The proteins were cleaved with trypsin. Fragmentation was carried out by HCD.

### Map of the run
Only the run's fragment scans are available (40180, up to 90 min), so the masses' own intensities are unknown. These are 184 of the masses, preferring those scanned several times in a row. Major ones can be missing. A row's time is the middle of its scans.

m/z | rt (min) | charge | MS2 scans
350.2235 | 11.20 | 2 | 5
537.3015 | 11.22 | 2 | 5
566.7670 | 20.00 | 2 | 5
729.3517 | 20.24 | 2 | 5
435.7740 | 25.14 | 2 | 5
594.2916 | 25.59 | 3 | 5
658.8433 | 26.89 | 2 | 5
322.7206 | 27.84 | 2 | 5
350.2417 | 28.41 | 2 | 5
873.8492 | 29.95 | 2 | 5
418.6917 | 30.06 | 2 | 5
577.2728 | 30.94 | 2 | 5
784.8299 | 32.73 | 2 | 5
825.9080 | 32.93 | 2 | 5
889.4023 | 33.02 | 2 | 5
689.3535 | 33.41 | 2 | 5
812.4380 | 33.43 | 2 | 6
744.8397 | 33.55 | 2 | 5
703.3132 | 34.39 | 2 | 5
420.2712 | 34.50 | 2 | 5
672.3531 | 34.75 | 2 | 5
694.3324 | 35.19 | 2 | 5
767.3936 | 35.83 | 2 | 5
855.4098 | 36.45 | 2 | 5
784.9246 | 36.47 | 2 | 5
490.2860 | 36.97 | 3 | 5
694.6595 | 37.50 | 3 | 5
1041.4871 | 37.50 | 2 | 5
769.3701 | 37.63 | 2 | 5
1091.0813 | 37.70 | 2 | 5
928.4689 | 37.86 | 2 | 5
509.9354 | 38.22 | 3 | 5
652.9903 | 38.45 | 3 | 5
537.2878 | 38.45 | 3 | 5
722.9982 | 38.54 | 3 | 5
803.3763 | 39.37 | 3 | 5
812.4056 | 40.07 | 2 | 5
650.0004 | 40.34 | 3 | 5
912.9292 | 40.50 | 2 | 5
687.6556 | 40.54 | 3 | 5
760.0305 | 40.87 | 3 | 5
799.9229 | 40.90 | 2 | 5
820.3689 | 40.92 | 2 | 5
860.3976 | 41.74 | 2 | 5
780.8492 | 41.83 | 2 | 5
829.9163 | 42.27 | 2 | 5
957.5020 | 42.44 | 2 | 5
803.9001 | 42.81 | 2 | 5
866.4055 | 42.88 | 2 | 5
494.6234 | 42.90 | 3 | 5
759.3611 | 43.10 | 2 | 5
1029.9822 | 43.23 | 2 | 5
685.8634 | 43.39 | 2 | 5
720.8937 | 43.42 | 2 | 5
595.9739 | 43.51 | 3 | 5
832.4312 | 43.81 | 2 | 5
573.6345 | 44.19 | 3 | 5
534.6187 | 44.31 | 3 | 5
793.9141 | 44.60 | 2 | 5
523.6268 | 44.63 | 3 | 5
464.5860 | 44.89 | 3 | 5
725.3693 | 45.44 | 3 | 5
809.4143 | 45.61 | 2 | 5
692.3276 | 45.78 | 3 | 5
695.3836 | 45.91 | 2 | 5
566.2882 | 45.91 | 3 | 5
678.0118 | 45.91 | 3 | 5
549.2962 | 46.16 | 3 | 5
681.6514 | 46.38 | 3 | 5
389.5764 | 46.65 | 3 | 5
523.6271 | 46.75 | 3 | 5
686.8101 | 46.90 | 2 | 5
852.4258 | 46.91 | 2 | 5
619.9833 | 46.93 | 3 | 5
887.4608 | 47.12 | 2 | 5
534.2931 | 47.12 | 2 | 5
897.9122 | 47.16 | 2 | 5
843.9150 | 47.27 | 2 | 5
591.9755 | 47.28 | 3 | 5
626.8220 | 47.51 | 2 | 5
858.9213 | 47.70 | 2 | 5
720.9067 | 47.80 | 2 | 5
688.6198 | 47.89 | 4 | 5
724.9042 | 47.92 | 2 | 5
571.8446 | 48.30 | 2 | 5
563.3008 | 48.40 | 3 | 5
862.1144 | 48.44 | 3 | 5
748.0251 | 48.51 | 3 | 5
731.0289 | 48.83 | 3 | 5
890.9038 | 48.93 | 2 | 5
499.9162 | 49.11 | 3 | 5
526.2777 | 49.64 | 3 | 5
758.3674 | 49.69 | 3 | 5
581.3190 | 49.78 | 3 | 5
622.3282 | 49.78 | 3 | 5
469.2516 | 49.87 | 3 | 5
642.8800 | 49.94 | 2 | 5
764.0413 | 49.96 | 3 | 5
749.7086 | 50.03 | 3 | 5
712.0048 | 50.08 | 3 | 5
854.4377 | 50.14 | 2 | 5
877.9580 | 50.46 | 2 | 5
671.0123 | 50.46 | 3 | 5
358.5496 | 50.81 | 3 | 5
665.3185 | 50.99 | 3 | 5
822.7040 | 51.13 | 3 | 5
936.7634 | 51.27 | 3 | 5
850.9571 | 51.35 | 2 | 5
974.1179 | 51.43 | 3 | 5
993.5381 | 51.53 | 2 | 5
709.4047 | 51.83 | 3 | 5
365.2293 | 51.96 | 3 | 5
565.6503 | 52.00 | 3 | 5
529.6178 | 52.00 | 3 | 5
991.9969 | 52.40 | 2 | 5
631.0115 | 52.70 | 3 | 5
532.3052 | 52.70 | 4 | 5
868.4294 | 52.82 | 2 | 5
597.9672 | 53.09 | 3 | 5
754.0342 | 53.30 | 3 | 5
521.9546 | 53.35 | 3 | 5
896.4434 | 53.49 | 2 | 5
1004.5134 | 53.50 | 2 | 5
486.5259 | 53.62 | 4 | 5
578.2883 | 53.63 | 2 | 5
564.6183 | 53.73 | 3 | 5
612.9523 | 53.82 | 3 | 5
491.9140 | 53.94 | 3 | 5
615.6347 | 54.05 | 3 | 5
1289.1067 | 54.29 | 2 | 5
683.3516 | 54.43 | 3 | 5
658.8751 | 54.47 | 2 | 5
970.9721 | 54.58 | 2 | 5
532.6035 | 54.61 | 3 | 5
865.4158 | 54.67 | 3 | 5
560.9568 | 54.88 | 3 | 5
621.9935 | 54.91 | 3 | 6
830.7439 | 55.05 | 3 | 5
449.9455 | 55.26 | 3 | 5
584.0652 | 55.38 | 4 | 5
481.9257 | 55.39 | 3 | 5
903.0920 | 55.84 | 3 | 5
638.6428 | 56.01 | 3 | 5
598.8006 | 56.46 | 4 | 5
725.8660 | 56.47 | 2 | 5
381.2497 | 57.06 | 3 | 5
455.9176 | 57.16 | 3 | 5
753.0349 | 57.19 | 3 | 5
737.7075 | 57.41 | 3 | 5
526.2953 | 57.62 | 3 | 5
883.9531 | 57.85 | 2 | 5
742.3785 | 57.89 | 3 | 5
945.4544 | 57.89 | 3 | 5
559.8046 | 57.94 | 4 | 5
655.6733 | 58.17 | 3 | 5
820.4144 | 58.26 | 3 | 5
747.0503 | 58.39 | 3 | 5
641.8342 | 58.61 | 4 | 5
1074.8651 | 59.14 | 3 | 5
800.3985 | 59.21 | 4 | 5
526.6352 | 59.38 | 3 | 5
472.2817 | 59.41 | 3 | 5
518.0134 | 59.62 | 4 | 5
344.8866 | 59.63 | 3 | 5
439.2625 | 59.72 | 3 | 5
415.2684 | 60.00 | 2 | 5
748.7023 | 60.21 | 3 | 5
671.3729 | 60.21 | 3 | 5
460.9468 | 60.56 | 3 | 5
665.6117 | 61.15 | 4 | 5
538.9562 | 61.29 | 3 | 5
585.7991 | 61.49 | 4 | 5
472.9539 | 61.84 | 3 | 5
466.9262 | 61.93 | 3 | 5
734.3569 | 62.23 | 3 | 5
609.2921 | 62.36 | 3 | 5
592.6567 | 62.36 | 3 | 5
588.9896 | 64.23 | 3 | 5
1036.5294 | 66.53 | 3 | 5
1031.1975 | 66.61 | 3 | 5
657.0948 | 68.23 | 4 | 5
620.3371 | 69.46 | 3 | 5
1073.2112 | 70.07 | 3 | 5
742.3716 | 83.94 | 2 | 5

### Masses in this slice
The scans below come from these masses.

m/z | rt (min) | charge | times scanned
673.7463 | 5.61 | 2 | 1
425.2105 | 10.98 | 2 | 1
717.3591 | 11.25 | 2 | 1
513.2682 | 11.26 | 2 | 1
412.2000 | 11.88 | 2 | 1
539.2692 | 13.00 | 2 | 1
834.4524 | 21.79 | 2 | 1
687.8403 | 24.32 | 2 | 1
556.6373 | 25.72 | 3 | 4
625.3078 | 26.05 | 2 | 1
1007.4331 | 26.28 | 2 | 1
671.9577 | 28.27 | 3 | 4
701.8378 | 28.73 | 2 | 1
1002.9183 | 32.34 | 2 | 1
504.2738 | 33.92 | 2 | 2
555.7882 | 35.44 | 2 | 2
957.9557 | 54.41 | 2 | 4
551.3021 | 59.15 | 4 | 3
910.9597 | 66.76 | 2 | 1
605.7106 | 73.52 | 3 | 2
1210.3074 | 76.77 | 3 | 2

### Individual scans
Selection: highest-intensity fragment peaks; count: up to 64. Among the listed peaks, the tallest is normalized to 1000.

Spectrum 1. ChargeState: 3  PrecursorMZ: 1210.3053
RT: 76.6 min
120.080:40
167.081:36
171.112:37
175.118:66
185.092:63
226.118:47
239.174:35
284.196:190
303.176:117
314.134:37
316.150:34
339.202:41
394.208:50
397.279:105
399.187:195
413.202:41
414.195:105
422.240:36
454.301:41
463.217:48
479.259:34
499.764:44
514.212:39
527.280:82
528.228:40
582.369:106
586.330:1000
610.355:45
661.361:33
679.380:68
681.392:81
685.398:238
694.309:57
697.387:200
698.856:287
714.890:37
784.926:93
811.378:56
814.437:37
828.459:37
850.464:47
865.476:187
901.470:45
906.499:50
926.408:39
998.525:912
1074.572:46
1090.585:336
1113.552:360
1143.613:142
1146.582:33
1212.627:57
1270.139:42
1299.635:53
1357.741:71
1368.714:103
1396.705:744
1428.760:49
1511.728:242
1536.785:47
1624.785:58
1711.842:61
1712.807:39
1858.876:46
Top candidate: AVILGQDPAPQPGLATGLAFSLDPSVDPSEVPSVQR, 0.99
Interpreted peaks: 175.118: y1 +R; 303.176: y2 +Q; 586.330: y5 +PSV; 685.398: y6 +V; 814.437: y7 +E; 901.470: y8 +S; 998.525: y9 +P; 499.764: y9++; 1113.552: y10 +D; 1212.627: y11 +V; 1299.635: y12 +S; 1396.705: y13 +P; 698.856: y13++; 1511.728: y14 +D; 1711.842: y16 +SL; 1270.139: y25++; 171.112: b2 +AV; 284.196: b3 +I; 397.279: b4 +L; 454.301: b5 +G; 697.387: b7 +QD; 865.476: b9 +PA; 1090.585: b11 +PQ; 1357.741: b14 +PGL; 679.380: b7-H2O; 167.081: internal PS-H2O; 185.092: internal PS; 226.118: internal PQ; 314.134: internal PSE; 316.150: internal SLD; 339.202: internal PGLA; 394.208: internal PAPQ; 399.187: internal DPSV; 413.202: internal SLDP; 414.195: internal LGQD; 463.217: internal FSLD; 120.080: immonium F

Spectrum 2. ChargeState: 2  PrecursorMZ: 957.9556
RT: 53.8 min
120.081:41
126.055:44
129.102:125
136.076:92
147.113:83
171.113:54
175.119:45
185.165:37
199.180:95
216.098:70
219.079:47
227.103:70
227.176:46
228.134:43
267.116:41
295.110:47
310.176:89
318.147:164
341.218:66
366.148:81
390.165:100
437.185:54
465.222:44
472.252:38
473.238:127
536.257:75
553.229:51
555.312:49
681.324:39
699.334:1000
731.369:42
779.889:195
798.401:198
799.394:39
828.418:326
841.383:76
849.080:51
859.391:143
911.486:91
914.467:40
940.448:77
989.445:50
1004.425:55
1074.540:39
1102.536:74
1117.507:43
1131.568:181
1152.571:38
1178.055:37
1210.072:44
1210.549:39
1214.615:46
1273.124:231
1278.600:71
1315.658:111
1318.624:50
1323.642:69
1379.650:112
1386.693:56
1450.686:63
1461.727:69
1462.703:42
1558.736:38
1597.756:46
Top candidate: VAM[Oxidation]FATM[Oxidation]GYIVPEYYK, 0.99
Interpreted peaks: 147.113: y1 +K; 310.176: y2 +Y; 473.238: y3 +Y; 699.334: y5 +PE; 798.401: y6 +V; 911.486: y7 +I; 1074.540: y8 +Y; 1131.568: y9 +G; 1278.600: y10 +M[Oxidation]; 1379.650: y11 +T; 1450.686: y12 +A; 1597.756: y13 +F; 799.394: y13++; 171.113: b2 +VA; 318.147: b3 +M[Oxidation]; 465.222: b4 +F; 536.257: b5 +A; 1004.425: b9; 1117.507: b10 +I; 129.102: y1-H2O; 681.324: y5-H2O; 1214.615: y10-CH4SO; 1315.658: y11-CH4SO; 1386.693: y12-CH4SO; 472.252: b5-CH4SO; 1152.571: b11-CH4SO; 219.079: internal AM[Oxidation]; 227.103: internal PE; 267.116: internal M[Oxidation]F-CO; 295.110: internal M[Oxidation]F; 366.148: internal AM[Oxidation]F; 390.165: internal PEY; 437.185: internal AM[Oxidation]FA; 553.229: internal PEYY; 120.081: immonium F; 136.076: immonium Y

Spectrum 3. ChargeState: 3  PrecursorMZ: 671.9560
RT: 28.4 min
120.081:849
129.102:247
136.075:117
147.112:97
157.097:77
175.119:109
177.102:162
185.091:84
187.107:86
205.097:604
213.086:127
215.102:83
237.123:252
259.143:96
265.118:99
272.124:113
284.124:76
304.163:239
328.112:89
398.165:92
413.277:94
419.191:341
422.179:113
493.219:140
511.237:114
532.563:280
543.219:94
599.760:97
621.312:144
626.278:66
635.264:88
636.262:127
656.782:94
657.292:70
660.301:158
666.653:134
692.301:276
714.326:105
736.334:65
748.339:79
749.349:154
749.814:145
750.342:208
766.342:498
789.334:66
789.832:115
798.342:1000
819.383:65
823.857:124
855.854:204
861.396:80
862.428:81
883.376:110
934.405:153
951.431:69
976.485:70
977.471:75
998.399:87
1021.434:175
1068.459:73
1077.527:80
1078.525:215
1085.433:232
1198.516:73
Top candidate: FGVDPDANLSDM[Oxidation]DKAC[Carbamidomethyl]SR, 0.90
Interpreted peaks: 175.119: y1 +R; 422.179: y3 +C[Carbamidomethyl]S; 493.219: y4 +A; 621.312: y5 +K; 736.334: y6 +D; 883.376: y7 +M[Oxidation]; 998.399: y8 +D; 1085.433: y9 +S; 543.219: y9++; 1198.516: y10 +L; 599.760: y10++; 656.782: y11++ +N; 692.301: y12++ +A; 749.814: y13++ +D; 798.342: y14++ +P; 855.854: y15++ +D; 205.097: b2 +FG; 304.163: b3 +V; 419.191: b4 +D; 934.405: y8-CH4SO; 1021.434: y9-CH4SO; 660.301: y12-CH4SO++; 766.342: y14-CH4SO++; 789.334: y14-H2O++; 789.832: y14-NH3++; 823.857: y15-CH4SO++; 177.102: a2; 129.102: internal GV-CO; 157.097: internal GV; 185.091: internal DP-CO; 187.107: internal VD-CO; 213.086: internal DP; 215.102: internal VD; 272.124: internal GVD; 284.124: internal PDA; 328.112: internal DPD; 398.165: internal PDAN; 120.081: immonium F

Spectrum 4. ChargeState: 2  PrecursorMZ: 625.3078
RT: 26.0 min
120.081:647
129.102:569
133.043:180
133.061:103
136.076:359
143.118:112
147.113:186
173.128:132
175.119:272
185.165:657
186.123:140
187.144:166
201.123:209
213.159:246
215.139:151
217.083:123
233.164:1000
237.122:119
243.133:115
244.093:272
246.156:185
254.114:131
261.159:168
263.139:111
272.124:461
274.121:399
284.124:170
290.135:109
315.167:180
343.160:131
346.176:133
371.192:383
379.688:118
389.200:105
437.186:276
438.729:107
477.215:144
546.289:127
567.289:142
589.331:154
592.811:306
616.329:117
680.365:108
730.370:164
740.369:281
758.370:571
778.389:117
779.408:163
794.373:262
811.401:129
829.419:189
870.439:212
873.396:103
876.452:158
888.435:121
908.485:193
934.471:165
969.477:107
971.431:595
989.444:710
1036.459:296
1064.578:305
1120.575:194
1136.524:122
Top candidate: LN[Deamidated]GGLGTGM[Oxidation]GLDK, 0.50
Interpreted peaks: 147.113: y1 +K; 794.373: y8; 1136.524: y12; 343.160: b4; 129.102: y1-H2O; 730.370: y8-CH4SO; 971.431: b11-NH3; 201.123: a2; 315.167: a4

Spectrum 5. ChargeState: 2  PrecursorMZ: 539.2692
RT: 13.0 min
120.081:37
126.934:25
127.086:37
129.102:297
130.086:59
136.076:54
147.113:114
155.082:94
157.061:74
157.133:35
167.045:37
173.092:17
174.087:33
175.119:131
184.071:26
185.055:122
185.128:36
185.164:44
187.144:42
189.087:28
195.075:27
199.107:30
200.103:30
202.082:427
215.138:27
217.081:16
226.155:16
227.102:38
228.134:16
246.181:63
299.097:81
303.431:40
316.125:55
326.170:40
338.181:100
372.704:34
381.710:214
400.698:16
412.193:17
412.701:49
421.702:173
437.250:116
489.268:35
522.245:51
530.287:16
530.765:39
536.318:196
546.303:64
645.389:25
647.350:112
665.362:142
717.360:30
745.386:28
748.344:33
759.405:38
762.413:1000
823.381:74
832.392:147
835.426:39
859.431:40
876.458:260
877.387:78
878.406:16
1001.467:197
Top candidate: SNNPEVVYR, 0.99
Interpreted peaks: 175.119: y1 +R; 338.181: y2 +Y; 437.250: y3 +V; 536.318: y4 +V; 665.362: y5 +E; 762.413: y6 +P; 381.710: y6++; 876.458: y7 +N; 202.082: b2 +SN; 316.125: b3 +N; 647.350: y5-H2O; 745.386: y6-NH3; 372.704: y6-H2O++; 859.431: y7-NH3; 184.071: b2-H2O; 185.055: b2-NH3; 299.097: b3-NH3; 174.087: a2; 199.107: internal PE-CO; 227.102: internal PE; 326.170: internal PEV; 136.076: immonium Y

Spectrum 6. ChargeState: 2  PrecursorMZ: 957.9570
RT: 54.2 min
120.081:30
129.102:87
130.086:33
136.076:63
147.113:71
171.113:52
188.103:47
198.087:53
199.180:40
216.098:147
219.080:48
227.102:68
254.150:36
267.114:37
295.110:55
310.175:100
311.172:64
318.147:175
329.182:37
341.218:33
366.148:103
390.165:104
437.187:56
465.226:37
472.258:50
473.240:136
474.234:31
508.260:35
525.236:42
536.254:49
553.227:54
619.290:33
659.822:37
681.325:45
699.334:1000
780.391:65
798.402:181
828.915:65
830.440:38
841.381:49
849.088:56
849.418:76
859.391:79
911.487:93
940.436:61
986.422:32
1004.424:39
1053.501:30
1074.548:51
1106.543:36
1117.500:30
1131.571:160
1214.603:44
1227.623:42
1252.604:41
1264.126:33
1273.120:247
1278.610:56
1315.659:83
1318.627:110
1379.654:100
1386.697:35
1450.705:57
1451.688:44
The same precursor as scan 2 and at about the same time. Shared peaks include that scan's y3, y5, y6, y7, y8, y9, y10 and y11.
Top candidate: VAM[Oxidation]FATM[Oxidation]GYIVPEYYK, 0.99
Interpreted peaks: 147.113: y1 +K; 310.175: y2 +Y; 473.240: y3 +Y; 699.334: y5 +PE; 798.402: y6 +V; 911.487: y7 +I; 1074.548: y8 +Y; 1131.571: y9 +G; 1278.610: y10 +M[Oxidation]; 1379.654: y11 +T; 171.113: b2 +VA; 318.147: b3 +M[Oxidation]; 536.254: b5 +FA; 1004.424: b9; 1117.500: b10 +I; 129.102: y1-H2O; 130.086: y1-NH3; 681.325: y5-H2O; 780.391: y6-H2O; 1214.603: y10-CH4SO; 1315.659: y11-CH4SO; 1386.697: y12-CH4SO; 254.150: b3-CH4SO; 472.258: b5-CH4SO; 619.290: b6-H2O; 1053.501: b10-CH4SO; 508.260: a5; 219.080: internal AM[Oxidation]; 227.102: internal PE; 267.114: internal M[Oxidation]F-CO; 295.110: internal M[Oxidation]F; 366.148: internal AM[Oxidation]F; 390.165: internal PEY; 437.187: internal AM[Oxidation]FA; 553.227: internal PEYY; 120.081: immonium F; 136.076: immonium Y

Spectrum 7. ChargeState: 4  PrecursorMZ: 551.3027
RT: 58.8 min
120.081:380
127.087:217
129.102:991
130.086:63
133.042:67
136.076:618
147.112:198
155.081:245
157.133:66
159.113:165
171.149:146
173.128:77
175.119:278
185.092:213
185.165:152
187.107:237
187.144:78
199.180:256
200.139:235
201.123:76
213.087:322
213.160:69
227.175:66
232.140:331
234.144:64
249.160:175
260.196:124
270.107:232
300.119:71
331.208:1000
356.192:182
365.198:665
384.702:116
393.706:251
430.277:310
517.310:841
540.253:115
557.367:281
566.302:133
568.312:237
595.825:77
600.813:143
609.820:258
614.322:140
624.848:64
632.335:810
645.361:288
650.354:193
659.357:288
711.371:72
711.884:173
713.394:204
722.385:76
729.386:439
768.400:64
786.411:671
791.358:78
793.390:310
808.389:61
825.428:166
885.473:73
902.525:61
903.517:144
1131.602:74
Top candidate: AKIDM[Oxidation]TDKLVSVVGPDSVVGR, 0.99
Interpreted peaks: 175.119: y1 +R; 232.140: y2 +G; 331.208: y3 +V; 430.277: y4 +V; 517.310: y5 +S; 632.335: y6 +D; 729.386: y7 +P; 365.198: y7++; 786.411: y8 +G; 393.706: y8++; 885.473: y9 +V; 200.139: b2 +AK; 791.358: b7; 1131.602: b10 +KLV; 566.302: b10++; 609.820: b11++ +S; 659.357: b12++ +V; 614.322: y6-H2O; 711.371: y7-H2O; 356.192: y7-H2O++; 768.400: y8-H2O; 384.702: y8-H2O++; 600.813: b11-H2O++; 650.354: b12-H2O++; 127.087: internal GP-CO; 155.081: internal GP; 159.113: internal VS-CO; 185.092: internal PD-CO; 185.165: internal LV-CO; 187.107: internal VS; 213.087: internal PD; 213.160: internal LV; 270.107: internal GPD; 300.119: internal PDS

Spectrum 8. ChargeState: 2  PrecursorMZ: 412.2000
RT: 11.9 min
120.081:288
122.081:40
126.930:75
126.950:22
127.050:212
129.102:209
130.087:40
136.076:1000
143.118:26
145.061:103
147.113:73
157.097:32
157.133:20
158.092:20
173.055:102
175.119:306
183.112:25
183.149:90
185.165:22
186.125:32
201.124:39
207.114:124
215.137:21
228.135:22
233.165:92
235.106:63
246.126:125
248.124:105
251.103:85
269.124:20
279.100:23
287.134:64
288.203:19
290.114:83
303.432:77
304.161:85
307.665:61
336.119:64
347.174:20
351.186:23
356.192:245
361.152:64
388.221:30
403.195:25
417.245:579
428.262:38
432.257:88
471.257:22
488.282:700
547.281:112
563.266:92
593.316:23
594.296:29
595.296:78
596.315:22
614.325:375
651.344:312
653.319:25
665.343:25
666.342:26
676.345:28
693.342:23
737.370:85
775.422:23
Top candidate: GDYALER, 0.85
Interpreted peaks: 175.119: y1 +R; 304.161: y2 +E; 417.245: y3 +L; 488.282: y4 +A; 651.344: y5 +Y; 173.055: b2 +GD; 336.119: b3 +Y; 158.092: y1-NH3; 287.134: y2-NH3; 471.257: y4-NH3; 145.061: a2; 403.195: p-H2O++; 207.114: internal YA-CO; 235.106: internal YA; 251.103: internal DY-CO; 279.100: internal DY; 136.076: immonium Y

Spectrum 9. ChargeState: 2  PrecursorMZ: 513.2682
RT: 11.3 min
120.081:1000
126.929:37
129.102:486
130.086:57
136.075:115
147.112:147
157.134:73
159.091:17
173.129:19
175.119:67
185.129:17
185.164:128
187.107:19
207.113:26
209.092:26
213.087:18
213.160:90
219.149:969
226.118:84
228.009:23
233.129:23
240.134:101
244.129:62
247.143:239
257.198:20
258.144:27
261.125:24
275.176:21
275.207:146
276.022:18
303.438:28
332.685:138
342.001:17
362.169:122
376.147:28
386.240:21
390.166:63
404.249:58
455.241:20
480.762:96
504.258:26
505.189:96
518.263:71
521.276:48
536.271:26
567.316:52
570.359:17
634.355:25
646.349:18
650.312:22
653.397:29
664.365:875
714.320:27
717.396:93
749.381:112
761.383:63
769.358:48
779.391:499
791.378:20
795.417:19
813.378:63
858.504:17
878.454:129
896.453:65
Top candidate: FVDPYEKK, 0.99
Interpreted peaks: 147.112: y1 +K; 275.207: y2 +K; 404.249: y3 +E; 567.316: y4 +Y; 664.365: y5 +P; 332.685: y5++; 779.391: y6 +D; 878.454: y7 +V; 247.143: b2 +FV; 362.169: b3 +D; 129.102: y1-H2O; 130.086: y1-NH3; 257.198: y2-H2O; 386.240: y3-H2O; 646.349: y5-H2O; 761.383: y6-H2O; 219.149: a2; 504.258: p-H2O++; 213.087: internal DP; 233.129: internal PY-CO; 240.134: internal EK-H2O; 258.144: internal EK; 261.125: internal PY; 376.147: internal DPY; 390.166: internal PYE; 505.189: internal DPYE; 518.263: internal PYEK; 120.081: immonium F; 136.075: immonium Y

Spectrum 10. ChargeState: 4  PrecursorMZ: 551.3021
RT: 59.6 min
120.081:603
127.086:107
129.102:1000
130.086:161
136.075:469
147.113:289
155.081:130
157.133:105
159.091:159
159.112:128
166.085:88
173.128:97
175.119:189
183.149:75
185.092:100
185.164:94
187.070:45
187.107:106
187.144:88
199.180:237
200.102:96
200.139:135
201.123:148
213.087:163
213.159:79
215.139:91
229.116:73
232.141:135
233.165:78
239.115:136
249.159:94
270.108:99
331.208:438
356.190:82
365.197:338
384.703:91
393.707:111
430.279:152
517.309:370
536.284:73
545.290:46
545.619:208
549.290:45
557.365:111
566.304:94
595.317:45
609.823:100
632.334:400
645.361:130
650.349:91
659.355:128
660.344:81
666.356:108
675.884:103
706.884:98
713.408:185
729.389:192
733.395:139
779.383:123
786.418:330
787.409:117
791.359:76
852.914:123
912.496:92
The same precursor as scan 7. Recurring here: scan 7's y3, y4, y5, y6, y7, y7++, y8 and y8++.
Top candidate: AKIDM[Oxidation]TDKLVSVVGPDSVVGR, 0.99
Interpreted peaks: 175.119: y1 +R; 232.141: y2 +G; 331.208: y3 +V; 430.279: y4 +V; 517.309: y5 +S; 632.334: y6 +D; 729.389: y7 +P; 365.197: y7++; 786.418: y8 +G; 393.707: y8++; 536.284: y11++ +SVV; 200.139: b2 +AK; 791.359: b7; 566.304: b10++ +KLV; 609.823: b11++ +S; 659.355: b12++ +V; 356.190: y7-H2O++; 384.703: y8-H2O++; 650.349: b12-H2O++; 270.108: internal GPD

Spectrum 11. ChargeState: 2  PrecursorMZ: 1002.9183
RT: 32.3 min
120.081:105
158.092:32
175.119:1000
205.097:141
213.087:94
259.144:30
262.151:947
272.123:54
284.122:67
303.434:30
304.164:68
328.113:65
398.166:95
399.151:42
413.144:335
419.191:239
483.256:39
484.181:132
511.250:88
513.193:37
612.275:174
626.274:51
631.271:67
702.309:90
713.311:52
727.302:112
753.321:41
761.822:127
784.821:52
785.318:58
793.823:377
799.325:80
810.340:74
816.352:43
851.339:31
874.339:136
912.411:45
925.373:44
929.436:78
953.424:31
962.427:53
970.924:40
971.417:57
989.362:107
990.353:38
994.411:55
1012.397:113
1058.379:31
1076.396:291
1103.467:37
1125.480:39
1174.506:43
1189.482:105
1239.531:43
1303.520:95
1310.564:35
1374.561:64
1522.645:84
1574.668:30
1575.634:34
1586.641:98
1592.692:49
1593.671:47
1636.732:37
Compared with scan 3, the neutral mass is about 9.02 Da lighter. The peaks in common include that scan's b2, b3, b4 and y1. Moved by the same mass: that scan's y3 to 413.144, y5 to 612.275, y6 to 727.302, y7 to 874.339, y8 to 989.362.
Top candidate: FGVDPDANLSDM[Oxidation]DKAC[Trioxidation]SR, 0.90
Interpreted peaks: 175.119: y1 +R; 262.151: y2 +S; 413.144: y3 +C[Trioxidation]; 484.181: y4 +A; 612.275: y5 +K; 727.302: y6 +D; 874.339: y7 +M[Oxidation]; 989.362: y8 +D; 1076.396: y9 +S; 1189.482: y10 +L; 1303.520: y11 +N; 1374.561: y12 +A; 1586.641: y14 +PD; 793.823: y14++; 851.339: y15++ +D; 205.097: b2 +FG; 304.164: b3 +V; 419.191: b4 +D; 631.271: b6 +PD; 702.309: b7 +A; 816.352: b8 +N; 929.436: b9 +L; 1592.692: b15; 158.092: y1-NH3; 810.340: y7-CH4SO; 925.373: y8-CH4SO; 1012.397: y9-CH4SO; 1058.379: y9-H2O; 1125.480: y10-CH4SO; 1239.531: y11-CH4SO; 1310.564: y12-CH4SO; 1522.645: y14-CH4SO; 761.822: y14-CH4SO++; 784.821: y14-H2O++; 785.318: y14-NH3++; 799.325: b8-NH3; 912.411: b9-NH3; 1574.668: b15-H2O; 994.411: p-NH3++; 213.087: internal DP; 272.123: internal GVD; 284.122: internal PDA; 328.113: internal DPD; 398.166: internal PDAN; 399.151: internal DPDA; 511.250: internal PDANL; 120.081: immonium F

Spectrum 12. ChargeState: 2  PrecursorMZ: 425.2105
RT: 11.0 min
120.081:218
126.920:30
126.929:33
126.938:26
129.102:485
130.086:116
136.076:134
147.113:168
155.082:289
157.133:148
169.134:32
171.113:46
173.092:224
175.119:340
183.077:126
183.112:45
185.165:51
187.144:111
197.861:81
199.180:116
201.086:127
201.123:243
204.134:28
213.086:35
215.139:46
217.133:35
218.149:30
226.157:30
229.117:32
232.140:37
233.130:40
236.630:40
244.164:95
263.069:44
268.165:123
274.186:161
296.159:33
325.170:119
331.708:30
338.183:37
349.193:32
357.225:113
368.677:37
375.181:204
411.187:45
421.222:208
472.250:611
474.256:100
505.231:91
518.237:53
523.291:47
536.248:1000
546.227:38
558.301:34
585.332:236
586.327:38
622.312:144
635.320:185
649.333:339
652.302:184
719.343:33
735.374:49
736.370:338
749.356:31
Top candidate: EAIDM[Oxidation]VR, 0.85
Interpreted peaks: 175.119: y1 +R; 274.186: y2 +V; 421.222: y3 +M[Oxidation]; 536.248: y4 +D; 649.333: y5 +I; 325.170: y5++; 201.086: b2 +EA; 357.225: y3-CH4SO; 472.250: y4-CH4SO; 518.237: y4-H2O; 585.332: y5-CH4SO; 183.077: b2-H2O; 296.159: b3-H2O; 411.187: b4-H2O; 173.092: a2

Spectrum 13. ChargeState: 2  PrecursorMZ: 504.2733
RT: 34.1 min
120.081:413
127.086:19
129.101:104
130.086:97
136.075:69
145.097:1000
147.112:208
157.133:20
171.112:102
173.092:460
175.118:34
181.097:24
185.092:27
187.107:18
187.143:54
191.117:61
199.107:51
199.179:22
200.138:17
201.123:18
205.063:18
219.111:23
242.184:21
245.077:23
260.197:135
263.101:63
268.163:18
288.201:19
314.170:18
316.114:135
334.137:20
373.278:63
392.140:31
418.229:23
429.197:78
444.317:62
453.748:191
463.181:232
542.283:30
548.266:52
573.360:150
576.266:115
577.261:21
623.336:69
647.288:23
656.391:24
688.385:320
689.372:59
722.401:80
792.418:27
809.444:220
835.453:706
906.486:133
Top candidate: TAFDEAIIK, 0.99
Interpreted peaks: 147.112: y1 +K; 260.197: y2 +I; 373.278: y3 +I; 444.317: y4 +A; 573.360: y5 +E; 688.385: y6 +D; 835.453: y7 +F; 418.229: y7++; 906.486: y8 +A; 453.748: y8++; 173.092: b2 +TA; 129.101: y1-H2O; 130.086: y1-NH3; 242.184: y2-H2O; 145.097: a2; 191.117: internal AF-CO; 219.111: internal AF; 245.077: internal DE; 263.101: internal FD; 314.170: internal EAI; 316.114: internal DEA; 334.137: internal AFD; 392.140: internal FDE; 429.197: internal DEAI; 463.181: internal AFDE; 120.081: immonium F

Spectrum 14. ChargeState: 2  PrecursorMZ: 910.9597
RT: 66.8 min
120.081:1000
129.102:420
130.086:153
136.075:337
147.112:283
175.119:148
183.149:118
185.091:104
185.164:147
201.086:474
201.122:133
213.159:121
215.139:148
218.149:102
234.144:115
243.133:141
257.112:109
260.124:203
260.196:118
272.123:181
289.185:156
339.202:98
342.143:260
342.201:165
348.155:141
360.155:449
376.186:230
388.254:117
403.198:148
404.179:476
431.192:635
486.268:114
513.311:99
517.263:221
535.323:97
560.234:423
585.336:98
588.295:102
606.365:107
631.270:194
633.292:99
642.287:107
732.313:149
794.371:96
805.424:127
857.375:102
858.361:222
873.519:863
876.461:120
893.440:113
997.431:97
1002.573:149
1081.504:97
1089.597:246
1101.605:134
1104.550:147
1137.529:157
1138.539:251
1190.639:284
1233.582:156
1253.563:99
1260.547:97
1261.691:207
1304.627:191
Top candidate: [Gln->pyro-Glu]-QTFAEATSEPGLAFVAAK, 0.99
Interpreted peaks: 147.112: y1 +K; 218.149: y2 +A; 289.185: y3 +A; 388.254: y4 +V; 535.323: y5 +F; 606.365: y6 +A; 873.519: y9 +PGL; 1089.597: y11 +SE; 1190.639: y12 +T; 360.155: b3 +[Gln->pyro-Glu]-QTF; 431.192: b4 +A; 560.234: b5 +E; 631.270: b6 +A; 732.313: b7 +T; 129.102: y1-H2O; 130.086: y1-NH3; 201.122: y2-NH3; 342.143: b3-H2O; 185.091: a2; 403.198: a4; 201.086: internal AE; 260.124: internal ATS; 272.123: internal AEA; 339.202: internal PGLA; 348.155: internal FAE; 486.268: internal PGLAF; 585.336: internal PGLAFV; 120.081: immonium F

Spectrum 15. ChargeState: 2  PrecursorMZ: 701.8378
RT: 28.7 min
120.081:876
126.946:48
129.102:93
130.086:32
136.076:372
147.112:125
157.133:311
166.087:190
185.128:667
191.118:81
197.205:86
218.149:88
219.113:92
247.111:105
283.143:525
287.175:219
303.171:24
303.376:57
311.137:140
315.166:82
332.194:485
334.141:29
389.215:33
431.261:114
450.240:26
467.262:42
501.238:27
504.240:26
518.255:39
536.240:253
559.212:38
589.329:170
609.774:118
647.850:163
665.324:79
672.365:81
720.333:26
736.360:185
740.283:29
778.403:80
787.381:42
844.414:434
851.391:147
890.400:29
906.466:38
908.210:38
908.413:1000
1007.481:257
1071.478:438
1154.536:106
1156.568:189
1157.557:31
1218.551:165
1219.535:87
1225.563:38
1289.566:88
Top candidate: IAFYGDM[Oxidation]GTVNAK, 0.99
Interpreted peaks: 147.112: y1 +K; 218.149: y2 +A; 431.261: y4 +VN; 589.329: y6 +GT; 736.360: y7 +M[Oxidation]; 851.391: y8 +D; 908.413: y9 +G; 536.240: y10++ +Y; 1218.551: y11 +F; 609.774: y11++; 185.128: b2 +IA; 332.194: b3 +F; 1071.478: b10; 129.102: y1-H2O; 130.086: y1-NH3; 315.166: y3-NH3; 672.365: y7-CH4SO; 844.414: y9-CH4SO; 890.400: y9-H2O; 1007.481: y10-CH4SO; 504.240: y10-CH4SO++; 157.133: a2; 191.118: internal AF-CO; 219.113: internal AF; 283.143: internal FY-CO; 311.137: internal FY; 120.081: immonium F; 136.076: immonium Y

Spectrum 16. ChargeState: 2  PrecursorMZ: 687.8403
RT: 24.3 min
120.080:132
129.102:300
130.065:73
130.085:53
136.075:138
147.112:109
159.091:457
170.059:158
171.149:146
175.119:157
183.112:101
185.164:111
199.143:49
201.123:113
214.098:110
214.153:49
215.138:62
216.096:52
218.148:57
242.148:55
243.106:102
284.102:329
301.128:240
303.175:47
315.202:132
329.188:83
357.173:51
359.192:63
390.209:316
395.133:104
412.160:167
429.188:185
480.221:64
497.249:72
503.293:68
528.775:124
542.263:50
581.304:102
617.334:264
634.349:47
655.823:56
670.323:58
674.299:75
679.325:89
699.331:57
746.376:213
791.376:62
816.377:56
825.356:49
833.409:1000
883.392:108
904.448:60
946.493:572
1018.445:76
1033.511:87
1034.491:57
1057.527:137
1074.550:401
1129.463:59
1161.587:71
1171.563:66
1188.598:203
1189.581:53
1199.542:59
Top candidate: none found

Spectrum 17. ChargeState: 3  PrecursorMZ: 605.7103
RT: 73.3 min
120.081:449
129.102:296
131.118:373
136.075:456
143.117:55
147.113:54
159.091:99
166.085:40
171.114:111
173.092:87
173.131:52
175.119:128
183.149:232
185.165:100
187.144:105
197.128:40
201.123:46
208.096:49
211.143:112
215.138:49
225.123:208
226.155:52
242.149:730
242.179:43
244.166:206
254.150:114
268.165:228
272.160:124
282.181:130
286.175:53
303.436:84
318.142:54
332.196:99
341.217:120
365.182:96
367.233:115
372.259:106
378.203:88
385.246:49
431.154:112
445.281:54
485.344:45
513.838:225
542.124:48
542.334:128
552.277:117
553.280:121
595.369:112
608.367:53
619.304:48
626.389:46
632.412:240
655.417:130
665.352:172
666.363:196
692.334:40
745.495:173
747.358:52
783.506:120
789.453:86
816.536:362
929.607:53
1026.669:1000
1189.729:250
Top candidate: LQVATLYPIAIFLKPK, 0.99
Interpreted peaks: 147.113: y1 +K; 244.166: y2 +P; 372.259: y3 +K; 485.344: y4 +L; 632.412: y5 +F; 745.495: y6 +I; 816.536: y7 +A; 929.607: y8 +I; 1026.669: y9 +P; 513.838: y9++; 1189.729: y10 +Y; 595.369: y10++; 242.149: b2 +LQ; 341.217: b3 +V; 626.389: b6 +ATL; 789.453: b7 +Y; 129.102: y1-H2O; 226.155: y2-H2O; 225.123: b2-NH3; 143.117: internal VA-CO; 171.114: internal VA; 173.092: internal AT; 183.149: internal PI-CO; 187.144: internal TL-CO; 197.128: internal TL-H2O; 211.143: internal PI; 215.138: internal TL; 254.150: internal VAT-H2O; 268.165: internal ATL-H2O; 272.160: internal VAT; 282.181: internal PIA; 286.175: internal ATL; 332.196: internal AIF; 378.203: internal TLY; 385.246: internal VATL; 445.281: internal IAIF; 542.334: internal PIAIF; 655.417: internal PIAIFL; 120.081: immonium F; 136.075: immonium Y

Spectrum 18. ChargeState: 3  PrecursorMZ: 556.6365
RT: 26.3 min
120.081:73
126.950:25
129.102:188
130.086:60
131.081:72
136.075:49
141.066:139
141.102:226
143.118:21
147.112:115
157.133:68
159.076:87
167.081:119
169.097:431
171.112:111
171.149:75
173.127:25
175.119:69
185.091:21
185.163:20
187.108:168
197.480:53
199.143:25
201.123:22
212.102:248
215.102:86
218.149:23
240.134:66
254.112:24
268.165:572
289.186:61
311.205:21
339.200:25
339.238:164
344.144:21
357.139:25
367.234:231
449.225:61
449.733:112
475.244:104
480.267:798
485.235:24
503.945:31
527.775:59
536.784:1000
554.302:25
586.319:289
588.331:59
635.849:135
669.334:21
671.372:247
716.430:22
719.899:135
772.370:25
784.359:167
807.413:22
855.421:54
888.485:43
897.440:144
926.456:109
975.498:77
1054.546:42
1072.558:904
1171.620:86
Top candidate: ASAPAVVPSGDKIGEAAK, 0.99
Interpreted peaks: 147.112: y1 +K; 218.149: y2 +A; 289.186: y3 +A; 475.244: y5 +GE; 588.331: y6 +I; 716.430: y7 +K; 888.485: y9 +GD; 975.498: y10 +S; 1072.558: y11 +P; 536.784: y11++; 1171.620: y12 +V; 586.319: y12++; 635.849: y13++ +V; 671.372: y14++ +A; 719.899: y15++ +P; 480.267: y15+++; 503.945: y16+++ +A; 159.076: b2 +AS; 129.102: y1-H2O; 130.086: y1-NH3; 201.123: y2-NH3; 1054.546: y11-H2O; 527.775: y11-H2O++; 141.066: b2-H2O; 212.102: b3-H2O; 131.081: a2; 141.102: internal AP-CO; 143.118: internal AV-CO; 167.081: internal PS-H2O; 169.097: internal AP; 171.112: internal AV; 171.149: internal VV-CO; 185.091: internal PS; 199.143: internal VV; 240.134: internal APA; 268.165: internal PAV; 339.200: internal APAV; 357.139: internal PSGD; 367.234: internal PAVV; 485.235: internal PSGDK

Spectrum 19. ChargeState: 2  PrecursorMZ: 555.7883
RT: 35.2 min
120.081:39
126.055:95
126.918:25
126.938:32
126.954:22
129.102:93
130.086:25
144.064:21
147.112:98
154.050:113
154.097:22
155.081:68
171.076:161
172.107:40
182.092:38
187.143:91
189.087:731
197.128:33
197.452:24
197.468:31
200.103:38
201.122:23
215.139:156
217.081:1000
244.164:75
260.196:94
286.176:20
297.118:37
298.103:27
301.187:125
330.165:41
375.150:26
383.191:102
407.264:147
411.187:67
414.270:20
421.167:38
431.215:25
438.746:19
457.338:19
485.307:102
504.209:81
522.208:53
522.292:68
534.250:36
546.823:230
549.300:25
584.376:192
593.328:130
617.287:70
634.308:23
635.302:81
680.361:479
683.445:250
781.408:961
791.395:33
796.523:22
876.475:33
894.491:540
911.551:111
Top candidate: SEITSADFLK, 0.99
Interpreted peaks: 147.112: y1 +K; 260.196: y2 +L; 407.264: y3 +F; 522.292: y4 +D; 593.328: y5 +A; 680.361: y6 +S; 781.408: y7 +T; 894.491: y8 +I; 217.081: b2 +SE; 330.165: b3 +I; 431.215: b4 +T; 129.102: y1-H2O; 130.086: y1-NH3; 876.475: y8-H2O; 438.746: y8-H2O++; 189.087: a2; 187.143: internal IT-CO; 197.128: internal IT-H2O; 215.139: internal IT; 375.150: internal TSAD; 421.167: internal SADF; 120.081: immonium F
Likely interfering peptide: QADIVVAIGPK (2+, m/z 555.83): 200.103: b2; 244.164: y2; 301.187: y3; 414.270: y4; 485.307: y5; 584.376: y6; 683.445: y7; 796.523: y8; 911.551: y9

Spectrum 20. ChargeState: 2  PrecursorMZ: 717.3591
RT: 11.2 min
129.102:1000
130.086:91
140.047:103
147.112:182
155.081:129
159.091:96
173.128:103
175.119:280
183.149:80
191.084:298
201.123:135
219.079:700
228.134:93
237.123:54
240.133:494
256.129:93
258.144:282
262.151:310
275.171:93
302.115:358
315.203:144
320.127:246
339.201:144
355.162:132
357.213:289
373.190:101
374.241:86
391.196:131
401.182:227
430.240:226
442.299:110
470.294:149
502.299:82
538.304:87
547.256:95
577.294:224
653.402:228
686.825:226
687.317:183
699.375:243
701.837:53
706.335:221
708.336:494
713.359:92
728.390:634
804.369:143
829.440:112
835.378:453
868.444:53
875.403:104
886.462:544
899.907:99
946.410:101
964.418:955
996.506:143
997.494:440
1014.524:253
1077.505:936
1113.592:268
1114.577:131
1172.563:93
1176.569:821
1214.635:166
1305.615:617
Top candidate: KEVIEEESVESR, 0.99
Interpreted peaks: 175.119: y1 +R; 262.151: y2 +S; 391.196: y3 +E; 577.294: y5 +SV; 706.335: y6 +E; 835.378: y7 +E; 964.418: y8 +E; 1077.505: y9 +I; 1176.569: y10 +V; 1305.615: y11 +E; 258.144: b2 +KE; 357.213: b3 +V; 470.294: b4 +I; 1172.563: b10; 946.410: y8-H2O; 240.133: b2-H2O; 339.201: b3-H2O; 442.299: a4

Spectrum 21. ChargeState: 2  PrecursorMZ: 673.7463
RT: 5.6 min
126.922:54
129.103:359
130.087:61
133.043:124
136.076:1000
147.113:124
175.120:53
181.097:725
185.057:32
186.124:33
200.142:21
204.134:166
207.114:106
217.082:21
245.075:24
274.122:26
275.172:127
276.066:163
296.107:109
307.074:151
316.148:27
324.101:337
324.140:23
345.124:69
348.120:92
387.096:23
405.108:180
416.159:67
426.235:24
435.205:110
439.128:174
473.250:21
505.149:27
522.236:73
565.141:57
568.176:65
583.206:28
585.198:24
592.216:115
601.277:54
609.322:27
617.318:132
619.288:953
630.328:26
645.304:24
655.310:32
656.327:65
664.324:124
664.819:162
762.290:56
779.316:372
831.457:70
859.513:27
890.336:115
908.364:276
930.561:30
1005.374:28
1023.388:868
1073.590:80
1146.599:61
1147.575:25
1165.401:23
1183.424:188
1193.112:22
Top candidate: YC[Carbamidomethyl]DEC[Carbamidomethyl]PSC[Carbamidomethyl]AGK, 0.99
Interpreted peaks: 147.113: y1 +K; 204.134: y2 +G; 275.172: y3 +A; 435.205: y4 +C[Carbamidomethyl]; 522.236: y5 +S; 619.288: y6 +P; 779.316: y7 +C[Carbamidomethyl]; 908.364: y8 +E; 1023.388: y9 +D; 1183.424: y10 +C[Carbamidomethyl]; 592.216: y10++; 324.101: b2 +YC[Carbamidomethyl]; 439.128: b3 +D; 568.176: b4 +E; 129.103: y1-H2O; 130.087: y1-NH3; 186.124: y2-H2O; 601.277: y6-H2O; 762.290: y7-NH3; 1005.374: y9-H2O; 1165.401: y10-H2O; 583.206: y10-H2O++; 296.107: a2; 217.082: internal DE-CO; 245.075: internal DE; 276.066: internal C[Carbamidomethyl]D; 345.124: internal C[Carbamidomethyl]PS; 387.096: internal C[Carbamidomethyl]DE-H2O; 405.108: internal C[Carbamidomethyl]DE; 416.159: internal PSC[Carbamidomethyl]A; 565.141: internal C[Carbamidomethyl]DEC[Carbamidomethyl]; 133.043: immonium C(cam); 136.076: immonium Y

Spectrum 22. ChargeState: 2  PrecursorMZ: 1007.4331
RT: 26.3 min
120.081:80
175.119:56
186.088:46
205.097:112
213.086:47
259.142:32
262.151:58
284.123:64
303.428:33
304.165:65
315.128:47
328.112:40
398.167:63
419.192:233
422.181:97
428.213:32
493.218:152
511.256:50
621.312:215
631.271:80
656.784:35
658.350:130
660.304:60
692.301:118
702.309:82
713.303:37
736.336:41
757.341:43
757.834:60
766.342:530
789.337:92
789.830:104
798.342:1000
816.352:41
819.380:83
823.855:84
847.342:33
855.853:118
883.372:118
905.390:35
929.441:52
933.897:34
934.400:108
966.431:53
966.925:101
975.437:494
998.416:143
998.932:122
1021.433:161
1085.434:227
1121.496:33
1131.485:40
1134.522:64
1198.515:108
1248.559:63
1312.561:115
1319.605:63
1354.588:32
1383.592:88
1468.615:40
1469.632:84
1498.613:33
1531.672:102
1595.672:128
The same neutral mass as scan 3, at another charge, but 2 min earlier. The peaks in common include scan 3's y6, y7, y9, y10, y11++, y12++, y14++ and y15++.
Top candidate: FGVDPDANLSDM[Oxidation]DKAC[Carbamidomethyl]SR, 0.99
Interpreted peaks: 175.119: y1 +R; 262.151: y2 +S; 422.181: y3 +C[Carbamidomethyl]; 493.218: y4 +A; 621.312: y5 +K; 736.336: y6 +D; 883.372: y7 +M[Oxidation]; 1085.434: y9 +SD; 1198.515: y10 +L; 1312.561: y11 +N; 656.784: y11++; 1383.592: y12 +A; 692.301: y12++; 1498.613: y13 +D; 1595.672: y14 +P; 798.342: y14++; 855.853: y15++ +D; 905.390: y16++ +V; 933.897: y17++ +G; 205.097: b2 +FG; 304.165: b3 +V; 419.192: b4 +D; 631.271: b6 +PD; 702.309: b7 +A; 816.352: b8 +N; 929.441: b9 +L; 1131.485: b11 +SD; 819.380: y7-CH4SO; 934.400: y8-CH4SO; 1021.433: y9-CH4SO; 1134.522: y10-CH4SO; 1248.559: y11-CH4SO; 1319.605: y12-CH4SO; 660.304: y12-CH4SO++; 1531.672: y14-CH4SO; 766.342: y14-CH4SO++; 789.337: y14-H2O++; 789.830: y14-NH3++; 823.855: y15-CH4SO++; 847.342: y15-NH3++; 975.437: p-CH4SO++; 186.088: internal AN; 213.086: internal DP; 284.123: internal PDA; 328.112: internal DPD; 398.167: internal PDAN; 120.081: immonium F

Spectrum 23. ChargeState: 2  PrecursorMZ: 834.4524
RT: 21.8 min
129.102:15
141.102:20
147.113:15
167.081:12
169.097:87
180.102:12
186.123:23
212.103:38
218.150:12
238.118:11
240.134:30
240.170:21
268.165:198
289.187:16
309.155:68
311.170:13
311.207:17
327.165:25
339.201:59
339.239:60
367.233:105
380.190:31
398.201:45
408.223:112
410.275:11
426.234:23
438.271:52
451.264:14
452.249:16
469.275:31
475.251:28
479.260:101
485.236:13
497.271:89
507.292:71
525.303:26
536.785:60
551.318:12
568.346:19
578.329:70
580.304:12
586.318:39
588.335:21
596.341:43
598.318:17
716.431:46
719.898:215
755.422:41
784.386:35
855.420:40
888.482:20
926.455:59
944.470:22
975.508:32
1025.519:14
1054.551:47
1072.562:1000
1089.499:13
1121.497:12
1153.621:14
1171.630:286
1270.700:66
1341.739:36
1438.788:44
Same neutral mass as scan 18, at another charge, but 5 min earlier. Shared peaks include scan 18's y7, y9, y10, y11, y11++, y12, y12++ and y15++.
Top candidate: ASAPAVVPSGDKIGEAAK, 0.99
Interpreted peaks: 147.113: y1 +K; 218.150: y2 +A; 289.187: y3 +A; 475.251: y5 +GE; 588.335: y6 +I; 716.431: y7 +K; 888.482: y9 +GD; 975.508: y10 +S; 1072.562: y11 +P; 536.785: y11++; 1171.630: y12 +V; 586.318: y12++; 1270.700: y13 +V; 1341.739: y14 +A; 1438.788: y15 +P; 719.898: y15++; 755.422: y16++ +A; 327.165: b4; 398.201: b5 +A; 497.271: b6 +V; 596.341: b7 +V; 129.102: y1-H2O; 1054.551: y11-H2O; 1153.621: y12-H2O; 212.103: b3-H2O; 309.155: b4-H2O; 380.190: b5-H2O; 479.260: b6-H2O; 578.329: b7-H2O; 469.275: a6; 568.346: a7; 141.102: internal AP-CO; 169.097: internal AP; 240.134: internal APA; 268.165: internal PAV; 339.201: internal APAV; 367.233: internal PAVV; 485.236: internal PSGDK; 551.318: internal PAVVPS; 598.318: internal PSGDKI

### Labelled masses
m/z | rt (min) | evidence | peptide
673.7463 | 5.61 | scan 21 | YC[Carbamidomethyl]DEC[Carbamidomethyl]PSC[Carbamidomethyl]AGK
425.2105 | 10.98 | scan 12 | EAIDM[Oxidation]VR
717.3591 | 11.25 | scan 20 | KEVIEEESVESR
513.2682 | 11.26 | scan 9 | FVDPYEKK
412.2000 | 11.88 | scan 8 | GDYALER
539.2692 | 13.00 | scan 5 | SNNPEVVYR
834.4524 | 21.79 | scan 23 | ASAPAVVPSGDKIGEAAK
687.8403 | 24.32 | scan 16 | unassigned
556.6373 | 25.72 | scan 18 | ASAPAVVPSGDKIGEAAK
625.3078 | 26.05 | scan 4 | LN[Deamidated]GGLGTGM[Oxidation]GLDK (uncertain)
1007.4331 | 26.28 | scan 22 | FGVDPDANLSDM[Oxidation]DKAC[Carbamidomethyl]SR
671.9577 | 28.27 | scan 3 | FGVDPDANLSDM[Oxidation]DKAC[Carbamidomethyl]SR
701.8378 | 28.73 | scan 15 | IAFYGDM[Oxidation]GTVNAK
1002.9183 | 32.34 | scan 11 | FGVDPDANLSDM[Oxidation]DKAC[Trioxidation]SR
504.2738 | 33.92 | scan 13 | TAFDEAIIK
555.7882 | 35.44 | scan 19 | SEITSADFLK
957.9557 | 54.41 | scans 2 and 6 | VAM[Oxidation]FATM[Oxidation]GYIVPEYYK
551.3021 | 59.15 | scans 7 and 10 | AKIDM[Oxidation]TDKLVSVVGPDSVVGR
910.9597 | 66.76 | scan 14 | [Gln->pyro-Glu]-QTFAEATSEPGLAFVAAK
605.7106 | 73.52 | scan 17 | LQVATLYPIAIFLKPK
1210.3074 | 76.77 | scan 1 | AVILGQDPAPQPGLATGLAFSLDPSVDPSEVPSVQR